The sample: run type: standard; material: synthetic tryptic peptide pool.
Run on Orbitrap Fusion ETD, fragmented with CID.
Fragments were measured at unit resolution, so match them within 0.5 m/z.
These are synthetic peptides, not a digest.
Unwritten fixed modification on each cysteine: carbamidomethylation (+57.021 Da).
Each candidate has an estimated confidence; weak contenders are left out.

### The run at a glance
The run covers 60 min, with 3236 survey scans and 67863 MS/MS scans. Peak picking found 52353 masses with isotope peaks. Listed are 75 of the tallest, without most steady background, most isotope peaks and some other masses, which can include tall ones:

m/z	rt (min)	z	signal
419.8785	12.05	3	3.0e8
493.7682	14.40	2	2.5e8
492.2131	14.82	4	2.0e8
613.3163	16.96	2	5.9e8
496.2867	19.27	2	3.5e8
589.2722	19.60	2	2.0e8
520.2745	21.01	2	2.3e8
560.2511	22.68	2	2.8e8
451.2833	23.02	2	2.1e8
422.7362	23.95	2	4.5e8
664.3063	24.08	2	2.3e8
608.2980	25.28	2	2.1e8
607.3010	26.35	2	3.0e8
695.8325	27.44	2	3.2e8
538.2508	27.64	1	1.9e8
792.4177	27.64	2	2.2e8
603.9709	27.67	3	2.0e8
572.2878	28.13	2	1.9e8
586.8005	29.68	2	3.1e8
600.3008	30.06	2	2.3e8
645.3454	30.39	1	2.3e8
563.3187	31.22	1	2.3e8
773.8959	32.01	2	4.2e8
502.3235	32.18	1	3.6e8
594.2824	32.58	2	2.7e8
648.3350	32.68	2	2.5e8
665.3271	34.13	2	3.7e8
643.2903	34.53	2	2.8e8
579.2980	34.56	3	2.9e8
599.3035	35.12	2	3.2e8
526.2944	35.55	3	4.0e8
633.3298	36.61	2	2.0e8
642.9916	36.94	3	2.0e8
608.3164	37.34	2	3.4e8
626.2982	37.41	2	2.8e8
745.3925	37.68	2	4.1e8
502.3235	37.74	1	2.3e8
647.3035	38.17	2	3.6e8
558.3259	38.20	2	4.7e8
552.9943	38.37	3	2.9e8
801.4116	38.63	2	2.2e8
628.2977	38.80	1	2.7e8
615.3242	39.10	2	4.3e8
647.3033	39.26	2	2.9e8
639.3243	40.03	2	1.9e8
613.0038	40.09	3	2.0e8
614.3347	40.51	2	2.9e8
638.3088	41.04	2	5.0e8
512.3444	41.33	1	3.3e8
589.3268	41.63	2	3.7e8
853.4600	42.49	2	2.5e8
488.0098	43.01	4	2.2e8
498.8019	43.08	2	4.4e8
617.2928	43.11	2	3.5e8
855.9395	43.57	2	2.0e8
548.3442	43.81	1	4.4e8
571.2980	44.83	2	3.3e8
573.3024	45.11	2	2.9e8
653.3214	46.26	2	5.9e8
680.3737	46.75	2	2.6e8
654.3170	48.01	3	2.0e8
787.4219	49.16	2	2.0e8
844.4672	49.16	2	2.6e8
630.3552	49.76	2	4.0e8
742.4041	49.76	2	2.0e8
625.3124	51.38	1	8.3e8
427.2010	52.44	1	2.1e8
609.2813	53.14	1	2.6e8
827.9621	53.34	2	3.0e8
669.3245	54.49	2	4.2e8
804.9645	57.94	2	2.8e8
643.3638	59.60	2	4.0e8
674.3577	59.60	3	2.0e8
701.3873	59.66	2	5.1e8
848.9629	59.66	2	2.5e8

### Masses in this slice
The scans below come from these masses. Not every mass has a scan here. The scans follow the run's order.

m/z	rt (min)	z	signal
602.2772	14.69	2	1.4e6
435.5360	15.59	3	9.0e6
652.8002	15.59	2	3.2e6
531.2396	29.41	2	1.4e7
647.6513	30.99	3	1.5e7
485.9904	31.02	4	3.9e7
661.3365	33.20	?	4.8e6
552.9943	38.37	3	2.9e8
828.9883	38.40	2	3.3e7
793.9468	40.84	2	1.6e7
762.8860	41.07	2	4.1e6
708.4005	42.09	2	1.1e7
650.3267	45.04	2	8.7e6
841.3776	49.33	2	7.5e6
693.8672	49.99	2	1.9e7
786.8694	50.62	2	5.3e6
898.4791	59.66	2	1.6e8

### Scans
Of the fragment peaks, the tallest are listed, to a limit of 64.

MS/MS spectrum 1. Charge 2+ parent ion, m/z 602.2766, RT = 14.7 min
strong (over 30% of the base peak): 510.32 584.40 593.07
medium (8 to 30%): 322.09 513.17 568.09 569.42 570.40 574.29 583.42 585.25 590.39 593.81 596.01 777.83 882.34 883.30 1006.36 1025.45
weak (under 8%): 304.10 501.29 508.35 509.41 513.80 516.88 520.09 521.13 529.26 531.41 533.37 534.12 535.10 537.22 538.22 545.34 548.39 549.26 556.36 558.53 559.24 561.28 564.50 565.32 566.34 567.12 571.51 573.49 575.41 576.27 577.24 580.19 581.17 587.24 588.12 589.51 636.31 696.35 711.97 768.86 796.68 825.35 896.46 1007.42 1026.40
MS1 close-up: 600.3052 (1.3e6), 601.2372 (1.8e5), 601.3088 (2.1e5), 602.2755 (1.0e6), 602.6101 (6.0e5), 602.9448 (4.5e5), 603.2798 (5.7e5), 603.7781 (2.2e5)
Annotated peaks: 593.07 = precursor-H2O++, 882.34 = y7+, 1025.45 = b9+, 513.17 = b9++, 568.09 = y4+, 322.09 = b3+, 883.30 = y7+ iso1, 896.46 = b8+, 304.10 = b3-H2O+, 825.35 = y6+, 1026.40 = b9+ iso1, 696.35 = y5+, 636.31 = b6+
Proposed sequence: IHAGEKPYEC, 70%; LHAGEEPYKC, 30%

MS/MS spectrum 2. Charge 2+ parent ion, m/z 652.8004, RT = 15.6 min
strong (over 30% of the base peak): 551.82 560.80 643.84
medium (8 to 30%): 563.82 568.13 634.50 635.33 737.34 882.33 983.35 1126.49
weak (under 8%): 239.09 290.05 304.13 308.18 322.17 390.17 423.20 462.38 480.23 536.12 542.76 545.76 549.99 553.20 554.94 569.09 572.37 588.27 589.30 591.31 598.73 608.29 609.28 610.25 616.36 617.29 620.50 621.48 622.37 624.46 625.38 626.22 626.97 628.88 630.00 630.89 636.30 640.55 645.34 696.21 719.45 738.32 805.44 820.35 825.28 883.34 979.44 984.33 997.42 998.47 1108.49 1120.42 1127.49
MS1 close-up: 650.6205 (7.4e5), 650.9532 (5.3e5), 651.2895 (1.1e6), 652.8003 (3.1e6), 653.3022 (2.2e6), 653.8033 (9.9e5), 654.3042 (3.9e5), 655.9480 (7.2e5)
Annotated peaks: 643.84 = precursor-H2O++, 560.80 = y9++, 551.82 = y9-H2O++, 983.35 = y8+, 882.33 = y7+, 1126.49 = b10+, 568.13 = y4+, 563.82 = b10++, 737.34 = b7+, 322.17 = b3+, 609.28 = b6+, 423.20 = b4+, 984.33 = y8+ iso1, 997.42 = b9+, 696.21 = y5+, 883.34 = y7+ iso1, 304.13 = b3-H2O+, 1127.49 = b10+ iso1, 825.28 = y6+, 290.05 = y2-H2O+, 617.29 = y10++, 591.31 = b6-H2O+, 569.09 = y4+ iso1, 738.32 = b7+ iso1, 1120.42 = y9+, 480.23 = b5+, 998.47 = b9+ iso1, 610.25 = b6+ iso1
Proposed sequence: ALHTGEKPYEC, 90%; ALHTADKPYEC, 5%

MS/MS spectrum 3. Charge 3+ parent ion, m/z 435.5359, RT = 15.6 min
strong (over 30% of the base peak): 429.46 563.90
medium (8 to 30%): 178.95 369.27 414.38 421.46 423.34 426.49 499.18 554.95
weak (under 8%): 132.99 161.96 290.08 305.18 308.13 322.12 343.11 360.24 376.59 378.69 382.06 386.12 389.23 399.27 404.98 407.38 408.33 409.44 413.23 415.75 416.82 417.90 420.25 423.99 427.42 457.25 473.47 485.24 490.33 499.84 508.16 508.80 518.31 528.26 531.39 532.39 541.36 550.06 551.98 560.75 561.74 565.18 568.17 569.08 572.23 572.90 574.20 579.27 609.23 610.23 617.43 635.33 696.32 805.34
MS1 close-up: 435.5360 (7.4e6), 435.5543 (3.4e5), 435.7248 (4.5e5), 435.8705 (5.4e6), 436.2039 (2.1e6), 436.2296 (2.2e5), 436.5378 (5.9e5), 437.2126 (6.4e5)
Annotated peaks: 563.90 = b10++, 429.46 = precursor-H2O+++, 554.95 = b10-H2O++, 178.95 = y1+, 369.27 = b7++, 499.18 = b9++, 423.34 = b4+, 609.23 = b6+, 568.17 = y4+, 290.08 = y2-H2O+, 560.75 = y9++, 550.06 = y4-H2O+, 322.12 = b3+, 308.13 = y2+, 610.23 = b6+ iso1, 569.08 = y4+ iso1
Proposed sequence: ALHTADKPYEC, 80%; ALHTGEKPYEC, 10%

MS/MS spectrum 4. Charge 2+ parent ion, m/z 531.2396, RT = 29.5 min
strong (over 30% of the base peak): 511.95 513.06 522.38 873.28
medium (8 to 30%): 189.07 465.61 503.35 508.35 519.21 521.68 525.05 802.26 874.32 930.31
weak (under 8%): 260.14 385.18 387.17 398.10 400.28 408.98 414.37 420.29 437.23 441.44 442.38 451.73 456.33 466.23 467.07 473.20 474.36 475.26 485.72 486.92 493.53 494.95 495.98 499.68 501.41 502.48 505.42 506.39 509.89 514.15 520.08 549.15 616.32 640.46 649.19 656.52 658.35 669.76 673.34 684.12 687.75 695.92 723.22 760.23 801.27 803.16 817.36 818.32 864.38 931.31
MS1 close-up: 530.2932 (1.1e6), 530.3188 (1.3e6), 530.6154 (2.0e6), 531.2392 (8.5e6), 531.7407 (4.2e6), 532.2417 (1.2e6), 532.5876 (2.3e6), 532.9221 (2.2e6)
Annotated peaks: 873.28 = b7+, 522.38 = precursor-H2O++, 930.31 = b8+, 465.61 = b8++ or y8-H2O++, 802.26 = b6+, 189.07 = y2+, 874.32 = b7+ iso1, 931.31 = b8+ iso1, 260.14 = y3+, 803.16 = b6+ iso1, 549.15 = y5+, 673.34 = b5+, 801.27 = y7+, 398.10 = b3+
Proposed sequence: IFHDCEAGL, 99%

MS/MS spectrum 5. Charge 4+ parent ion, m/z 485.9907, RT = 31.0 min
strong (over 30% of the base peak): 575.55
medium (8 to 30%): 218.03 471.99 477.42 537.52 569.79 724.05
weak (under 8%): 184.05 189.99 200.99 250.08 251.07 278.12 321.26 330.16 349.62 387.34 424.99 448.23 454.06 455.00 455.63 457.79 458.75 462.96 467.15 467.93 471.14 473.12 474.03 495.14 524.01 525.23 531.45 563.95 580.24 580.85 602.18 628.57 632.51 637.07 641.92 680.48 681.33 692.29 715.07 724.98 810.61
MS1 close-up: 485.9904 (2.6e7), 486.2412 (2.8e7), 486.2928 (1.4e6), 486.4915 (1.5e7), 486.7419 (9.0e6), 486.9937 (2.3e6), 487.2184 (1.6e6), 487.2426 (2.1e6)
Annotated peaks: 575.55 = y14+++, 569.79 = y14-NH3+++ or y14-H2O+++, 537.52 = y13+++, 724.05 = y12++, 218.03 = b2+, 680.48 = y11++, 524.01 = y8++, 580.24 = y9++, 637.07 = y10++, 641.92 = b11++
Proposed sequence: GCNYSSLLHIHQNIER, 99%

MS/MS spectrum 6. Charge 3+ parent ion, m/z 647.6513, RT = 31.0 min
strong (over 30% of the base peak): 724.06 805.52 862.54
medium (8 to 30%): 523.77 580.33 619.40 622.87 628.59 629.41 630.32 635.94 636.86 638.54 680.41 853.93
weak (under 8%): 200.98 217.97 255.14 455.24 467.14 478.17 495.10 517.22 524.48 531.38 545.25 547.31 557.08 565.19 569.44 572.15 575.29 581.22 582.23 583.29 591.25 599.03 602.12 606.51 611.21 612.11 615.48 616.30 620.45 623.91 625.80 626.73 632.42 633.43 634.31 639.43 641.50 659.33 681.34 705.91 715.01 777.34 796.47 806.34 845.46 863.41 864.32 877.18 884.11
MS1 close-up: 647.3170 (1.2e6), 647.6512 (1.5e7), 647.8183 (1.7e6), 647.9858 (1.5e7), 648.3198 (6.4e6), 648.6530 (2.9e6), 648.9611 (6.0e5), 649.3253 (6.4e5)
Same neutral mass as scan 5, in a different charge state and at about the same time. Shared peaks include scan 5's b2+, y8++, y9++, y11++ and y12++.
Annotated peaks: 862.54 = y14++, 724.06 = y12++, 805.52 = y13++, 680.41 = y11++, 853.93 = y14-NH3++ or y14-H2O++, 580.33 = y9++, 523.77 = y8++, 495.10 = b4+, 217.97 = b2+, 884.11 = b15++, 659.33 = y5+, 582.23 = b5+, 705.91 = b12++
Proposed sequence: GCNYSSLLHIHQNIER, 99%

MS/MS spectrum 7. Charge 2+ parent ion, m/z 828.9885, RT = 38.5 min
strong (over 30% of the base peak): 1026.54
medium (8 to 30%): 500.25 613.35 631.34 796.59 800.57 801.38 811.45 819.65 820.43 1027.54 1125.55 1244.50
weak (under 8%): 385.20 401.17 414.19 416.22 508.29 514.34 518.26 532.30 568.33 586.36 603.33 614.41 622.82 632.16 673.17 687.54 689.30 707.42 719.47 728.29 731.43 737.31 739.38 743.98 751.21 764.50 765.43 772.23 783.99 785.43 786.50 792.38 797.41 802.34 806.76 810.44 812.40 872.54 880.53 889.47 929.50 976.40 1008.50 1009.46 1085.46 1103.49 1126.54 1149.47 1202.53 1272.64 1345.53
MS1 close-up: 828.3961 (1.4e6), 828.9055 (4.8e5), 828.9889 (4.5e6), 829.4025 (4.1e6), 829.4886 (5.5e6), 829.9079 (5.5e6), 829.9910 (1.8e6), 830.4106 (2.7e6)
Annotated peaks: 1026.54 = y10+, 1027.54 = y10+ iso1, 819.65 = precursor-H2O++, 613.35 = b6-H2O+, 1125.55 = y11+, 631.34 = b6+, 385.20 = b4+, 728.29 = b7+, 1126.54 = y11+ iso1, 603.33 = a6+, 743.98 = y14++, 532.30 = b5+, 929.50 = y9+, 514.34 = b5-H2O+, 1008.50 = y10-H2O+, 1272.64 = y12+, 614.41 = b6-H2O+ iso1, 632.16 = b6+ iso1
Proposed sequence: LGITFVPGSPQLTAKK, 99%

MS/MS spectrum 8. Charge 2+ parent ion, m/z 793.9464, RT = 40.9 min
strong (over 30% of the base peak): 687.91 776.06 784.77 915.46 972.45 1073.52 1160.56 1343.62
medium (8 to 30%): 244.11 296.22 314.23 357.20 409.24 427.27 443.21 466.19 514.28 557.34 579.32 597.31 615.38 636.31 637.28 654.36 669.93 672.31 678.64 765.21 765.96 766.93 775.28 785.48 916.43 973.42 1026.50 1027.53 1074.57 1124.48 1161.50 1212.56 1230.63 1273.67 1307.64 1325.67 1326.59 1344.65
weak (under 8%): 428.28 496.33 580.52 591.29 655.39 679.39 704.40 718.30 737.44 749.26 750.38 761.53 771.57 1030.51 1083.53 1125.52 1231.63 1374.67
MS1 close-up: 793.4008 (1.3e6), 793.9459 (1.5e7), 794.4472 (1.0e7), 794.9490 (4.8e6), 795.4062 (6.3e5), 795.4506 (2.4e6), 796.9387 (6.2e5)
Annotated peaks: 972.45 = y9+, 915.46 = y8+, 1160.56 = y11+, 1073.52 = y10+, 1343.62 = b13+, 784.77 = precursor-H2O++, 687.91 = y13++, 973.42 = y9+ iso1, 1325.67 = b13-H2O+, 357.20 = y3+, 244.11 = y2+, 1230.63 = b12+, 654.36 = b7-H2O+, 916.43 = y8+ iso1, 1161.50 = y11+ iso1, 409.24 = b4-H2O+, 597.31 = b6-H2O+, 1344.65 = b13+ iso1, 1074.57 = y10+ iso1, 557.34 = y5+, 1212.56 = b12-H2O+, 672.31 = b7+, 296.22 = b3-H2O+, 314.23 = b3+, 615.38 = b6+, 1326.59 = b13-H2O+ iso1, 514.28 = b5+, 1273.67 = y12+, 427.27 = b4+, 1231.63 = b12+ iso1, 737.44 = y14++, 1374.67 = y13+, 496.33 = b5-H2O+, 655.39 = b7-H2O+ iso1, 1030.51 = b10+
Proposed sequence: LVTLSTGPTCSILPK, 99%

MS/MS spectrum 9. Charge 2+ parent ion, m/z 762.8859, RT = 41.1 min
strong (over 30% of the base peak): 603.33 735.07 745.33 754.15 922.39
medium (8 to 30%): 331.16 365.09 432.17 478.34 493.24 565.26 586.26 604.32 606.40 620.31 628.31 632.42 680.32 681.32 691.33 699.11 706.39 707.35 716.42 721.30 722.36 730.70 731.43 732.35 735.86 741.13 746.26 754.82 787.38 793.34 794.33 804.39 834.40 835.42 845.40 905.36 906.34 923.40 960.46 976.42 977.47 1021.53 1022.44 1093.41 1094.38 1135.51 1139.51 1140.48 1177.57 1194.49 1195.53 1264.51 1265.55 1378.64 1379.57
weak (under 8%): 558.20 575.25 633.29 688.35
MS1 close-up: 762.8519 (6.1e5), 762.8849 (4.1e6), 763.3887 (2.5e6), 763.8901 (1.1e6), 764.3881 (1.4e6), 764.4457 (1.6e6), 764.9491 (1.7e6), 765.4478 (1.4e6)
Annotated peaks: 754.15 = precursor-H2O++, 922.39 = y8+, 603.33 = b5+, 923.40 = y8+ iso1, 680.32 = y6+, 905.36 = y8-NH3+, 793.34 = y7+, 586.26 = b5-NH3+, 604.32 = b5+ iso1, 565.26 = y5+, 1135.51 = y10+, 1264.51 = y11+, 960.46 = b8+, 365.09 = y3+, 906.34 = y8-NH3+ iso1, 681.32 = y6+ iso1, 794.33 = y7+ iso1, 1379.57 = b12+ iso1, 1265.55 = y11+ iso1, 1378.64 = b12+, 845.40 = b7+, 706.39 = y12++, 1021.53 = y9+, 478.34 = y4+, 575.25 = a5+
Proposed sequence: LFENVELDSIAM[+15.9949]K, 99%

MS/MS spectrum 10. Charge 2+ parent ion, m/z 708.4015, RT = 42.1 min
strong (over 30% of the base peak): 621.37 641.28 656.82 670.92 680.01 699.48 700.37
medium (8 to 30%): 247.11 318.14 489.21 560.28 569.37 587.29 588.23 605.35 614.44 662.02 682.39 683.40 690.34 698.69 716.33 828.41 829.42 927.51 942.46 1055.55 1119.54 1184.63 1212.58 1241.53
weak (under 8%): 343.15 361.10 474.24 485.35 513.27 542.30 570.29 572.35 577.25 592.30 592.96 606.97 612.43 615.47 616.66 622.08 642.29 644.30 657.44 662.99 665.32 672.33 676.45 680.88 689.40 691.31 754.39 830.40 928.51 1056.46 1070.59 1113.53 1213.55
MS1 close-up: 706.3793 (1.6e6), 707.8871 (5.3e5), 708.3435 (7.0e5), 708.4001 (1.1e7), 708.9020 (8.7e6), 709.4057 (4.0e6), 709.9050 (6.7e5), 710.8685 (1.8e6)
Annotated peaks: 670.92 = b12++, 621.37 = b11++, 700.37 = b6+, 699.48 = precursor-H2O++, 829.42 = y8+, 1055.55 = b9+, 716.33 = y7+, 927.51 = b8+, 587.29 = b5+, 682.39 = b6-H2O+, 318.14 = a3+, 1184.63 = b10+, 942.46 = y9+, 588.23 = y6+, 683.40 = b6-H2O+ iso1, 1241.53 = b11+, 569.37 = b5-H2O+, 489.21 = y5+, 828.41 = b7+, 361.10 = y4+, 1056.46 = b9+ iso1, 672.33 = a6+, 592.30 = y11++, 830.40 = y8+ iso1, 474.24 = b4+, 928.51 = b8+ iso1, 343.15 = y4-H2O+, 1070.59 = y10+
Proposed sequence: MTLQLIKVQEGVG, 99%

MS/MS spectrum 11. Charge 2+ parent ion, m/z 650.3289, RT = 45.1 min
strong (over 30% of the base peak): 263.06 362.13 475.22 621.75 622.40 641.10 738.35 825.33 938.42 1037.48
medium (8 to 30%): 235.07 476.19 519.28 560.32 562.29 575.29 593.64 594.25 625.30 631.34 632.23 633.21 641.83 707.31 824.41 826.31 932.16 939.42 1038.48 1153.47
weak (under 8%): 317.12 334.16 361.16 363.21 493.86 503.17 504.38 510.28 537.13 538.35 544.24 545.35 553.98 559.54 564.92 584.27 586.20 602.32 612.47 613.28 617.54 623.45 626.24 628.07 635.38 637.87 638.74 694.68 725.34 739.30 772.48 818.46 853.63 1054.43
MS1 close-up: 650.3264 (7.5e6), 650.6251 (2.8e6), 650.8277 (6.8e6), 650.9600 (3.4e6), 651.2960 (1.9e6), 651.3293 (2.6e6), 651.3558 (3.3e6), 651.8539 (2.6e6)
Annotated peaks: 938.42 = y8+, 825.33 = y7+, 362.13 = b3+, 641.10 = precursor-H2O++, 1037.48 = y9+, 475.22 = b4+, 738.35 = y6+, 263.06 = b2+, 939.42 = b8+, 235.07 = a2+, 575.29 = y5+, 476.19 = y4+, 826.31 = y7+ iso1, 562.29 = b5+, 824.41 = b7+, 519.28 = y9++, 707.31 = b6-H2O+, 1153.47 = b10+, 1038.48 = y9+ iso1, 739.30 = y6+ iso1, 544.24 = b5-H2O+, 725.34 = b6+, 361.16 = y3+, 363.21 = b3+ iso1, 334.16 = a3+, 1054.43 = b9+
Proposed sequence: DFVLSYVDDVK, 99%

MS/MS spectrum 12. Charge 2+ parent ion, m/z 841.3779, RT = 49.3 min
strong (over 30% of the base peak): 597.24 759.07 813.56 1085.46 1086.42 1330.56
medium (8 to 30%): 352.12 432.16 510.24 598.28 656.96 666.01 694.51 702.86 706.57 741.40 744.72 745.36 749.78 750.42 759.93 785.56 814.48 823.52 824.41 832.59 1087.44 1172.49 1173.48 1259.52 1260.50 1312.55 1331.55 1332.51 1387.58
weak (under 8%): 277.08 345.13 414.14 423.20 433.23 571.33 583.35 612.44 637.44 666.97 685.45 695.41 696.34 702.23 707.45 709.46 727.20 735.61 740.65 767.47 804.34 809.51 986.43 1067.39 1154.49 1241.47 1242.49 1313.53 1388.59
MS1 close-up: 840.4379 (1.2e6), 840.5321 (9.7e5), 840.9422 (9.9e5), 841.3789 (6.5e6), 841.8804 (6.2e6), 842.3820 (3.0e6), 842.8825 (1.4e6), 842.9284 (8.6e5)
Annotated peaks: 1085.46 = b9+, 759.07 = b14++, 1086.42 = b9+ iso1, 597.24 = y6+, 1330.56 = b12+, 1331.55 = b12+ iso1, 1172.49 = b10+, 1173.48 = b10+ iso1, 694.51 = b13++, 749.78 = y13++ or b14-H2O++, 1259.52 = b11+, 598.28 = y6+ iso1, 1260.50 = b11+ iso1, 832.59 = precursor-H2O++, 1387.58 = b13+, 510.24 = y5+, 666.01 = b12++, 1312.55 = b12-H2O+, 352.12 = y3+, 1388.59 = b13+ iso1, 1313.53 = b12-H2O+ iso1, 423.20 = y4+, 986.43 = b8+, 702.23 = b6+, 1241.47 = b11-H2O+, 277.08 = y2-H2O+, 1242.49 = b11-H2O+ iso1, 1154.49 = b10-H2O+
Proposed sequence: AIEDWSHFVSSAGEF, 99%

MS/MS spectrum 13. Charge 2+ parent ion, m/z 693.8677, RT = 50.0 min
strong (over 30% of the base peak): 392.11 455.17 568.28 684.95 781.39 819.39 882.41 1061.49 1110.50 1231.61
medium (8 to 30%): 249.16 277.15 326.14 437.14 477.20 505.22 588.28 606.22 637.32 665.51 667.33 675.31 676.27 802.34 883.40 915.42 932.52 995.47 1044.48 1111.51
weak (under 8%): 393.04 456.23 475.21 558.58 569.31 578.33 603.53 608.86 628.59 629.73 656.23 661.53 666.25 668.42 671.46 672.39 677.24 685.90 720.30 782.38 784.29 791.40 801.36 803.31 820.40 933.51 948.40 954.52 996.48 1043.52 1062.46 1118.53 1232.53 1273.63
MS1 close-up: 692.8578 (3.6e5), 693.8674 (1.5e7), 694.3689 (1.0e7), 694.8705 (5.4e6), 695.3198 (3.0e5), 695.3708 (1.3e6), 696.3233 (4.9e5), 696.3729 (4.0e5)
Annotated peaks: 882.41 = y8+, 1110.50 = y10+, 568.28 = y5+, 781.39 = y7+, 684.95 = precursor-H2O++, 392.11 = b3+, 1061.49 = b9+, 819.39 = b7+, 455.17 = y4+, 1231.61 = b11+, 326.14 = y3+, 932.52 = b8+, 995.47 = y9+, 667.33 = y6+, 477.20 = a4+, 505.22 = b4+, 1111.51 = y10+ iso1, 277.15 = b2+, 249.16 = a2+, 802.34 = b7-NH3+, 883.40 = y8+ iso1, 606.22 = b5+, 637.32 = y11++, 588.28 = b5-H2O+, 437.14 = y4-H2O+, 1044.48 = b9-NH3+, 915.42 = b8-NH3+, 720.30 = b6+, 1062.46 = b9+ iso1, 1232.53 = b11+ iso1, 782.38 = y7+ iso1, 801.36 = b7-H2O+, 569.31 = y5+ iso1, 820.40 = b7+ iso1, 933.51 = b8+ iso1, 1273.63 = y11+, 578.33 = a5+, 996.48 = y9+ iso1, 791.40 = a7+, 1118.53 = b10+, 393.04 = b3+ iso1, 456.23 = y4+ iso1, 803.31 = b7-NH3+ iso1, 1043.52 = b9-H2O+, 668.42 = y6+ iso1
Proposed sequence: IYDITNVLEGIH, 99%

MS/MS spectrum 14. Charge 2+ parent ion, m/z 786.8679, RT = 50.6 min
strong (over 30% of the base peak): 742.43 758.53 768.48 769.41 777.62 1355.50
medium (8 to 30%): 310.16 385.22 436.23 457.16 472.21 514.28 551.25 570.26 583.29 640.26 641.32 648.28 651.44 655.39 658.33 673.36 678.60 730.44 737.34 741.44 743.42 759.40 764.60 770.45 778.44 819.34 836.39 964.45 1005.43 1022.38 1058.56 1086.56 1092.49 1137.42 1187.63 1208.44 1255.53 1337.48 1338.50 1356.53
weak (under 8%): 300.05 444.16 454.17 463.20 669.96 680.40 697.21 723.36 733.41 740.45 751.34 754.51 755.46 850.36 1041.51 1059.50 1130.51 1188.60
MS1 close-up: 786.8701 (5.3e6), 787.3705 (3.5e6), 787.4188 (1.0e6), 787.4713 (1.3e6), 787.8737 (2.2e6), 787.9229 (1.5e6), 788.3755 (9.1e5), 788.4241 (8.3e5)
Annotated peaks: 1355.50 = b11+, 777.62 = precursor-H2O++, 742.43 = b12++, 737.34 = y6+, 551.25 = y5+, 1022.38 = b8+, 1092.49 = y9+, 964.45 = y8+, 836.39 = b7+, 1337.48 = b11-H2O+, 1208.44 = b10+, 1137.42 = b9+, 1255.53 = y10+, 819.34 = b7-NH3+, 1005.43 = b8-NH3+, 436.23 = y4+, 669.96 = y11-H2O++, 723.36 = b6+, 463.20 = b4-H2O+, 850.36 = y7+, 300.05 = b3-H2O+
Proposed sequence: DTTYQNLWDAFKA, 99%

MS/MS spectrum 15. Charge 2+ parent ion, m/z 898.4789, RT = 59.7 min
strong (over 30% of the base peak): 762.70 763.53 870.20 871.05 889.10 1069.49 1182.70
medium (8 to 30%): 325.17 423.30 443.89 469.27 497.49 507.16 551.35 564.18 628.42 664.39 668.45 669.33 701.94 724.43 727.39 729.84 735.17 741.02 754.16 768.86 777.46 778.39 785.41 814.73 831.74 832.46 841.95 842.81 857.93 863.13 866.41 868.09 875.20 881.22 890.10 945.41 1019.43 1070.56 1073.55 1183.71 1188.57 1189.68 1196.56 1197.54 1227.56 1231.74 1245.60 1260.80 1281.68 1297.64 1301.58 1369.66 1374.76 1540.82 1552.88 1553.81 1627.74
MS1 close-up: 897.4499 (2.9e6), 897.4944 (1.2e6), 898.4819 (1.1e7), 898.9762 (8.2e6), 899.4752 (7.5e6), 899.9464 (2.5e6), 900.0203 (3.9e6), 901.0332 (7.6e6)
Annotated peaks: 1069.49 = y8+, 1182.70 = y9+, 889.10 = precursor-H2O++, 863.13 = y15++, 664.39 = y5+, 1070.56 = y8+ iso1, 551.35 = y4+, 1627.74 = y14+, 777.46 = y6+, 1183.71 = y9+ iso1, 1281.68 = y10+, 1019.43 = b10+, 423.30 = y3+, 1227.56 = b12-H2O+, 727.39 = b8+, 1540.82 = y13+, 1245.60 = b12+, 325.17 = b4-H2O+
Proposed sequence: APSSGDVLYELLQYIK, 99%

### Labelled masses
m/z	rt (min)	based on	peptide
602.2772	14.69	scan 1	IHAGEKPYEC (uncertain)
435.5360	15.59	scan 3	ALHTADKPYEC (uncertain)
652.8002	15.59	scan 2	ALHTGEKPYEC
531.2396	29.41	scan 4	IFHDCEAGL
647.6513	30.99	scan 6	GCNYSSLLHIHQNIER
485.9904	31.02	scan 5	GCNYSSLLHIHQNIER
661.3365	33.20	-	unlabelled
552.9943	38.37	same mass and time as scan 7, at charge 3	LGITFVPGSPQLTAKK
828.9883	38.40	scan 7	LGITFVPGSPQLTAKK
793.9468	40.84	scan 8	LVTLSTGPTCSILPK
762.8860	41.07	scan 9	LFENVELDSIAM[+15.9949]K
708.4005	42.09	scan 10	MTLQLIKVQEGVG
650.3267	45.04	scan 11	DFVLSYVDDVK
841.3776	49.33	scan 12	AIEDWSHFVSSAGEF
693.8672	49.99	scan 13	IYDITNVLEGIH
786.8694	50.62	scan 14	DTTYQNLWDAFKA
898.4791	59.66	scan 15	APSSGDVLYELLQYIK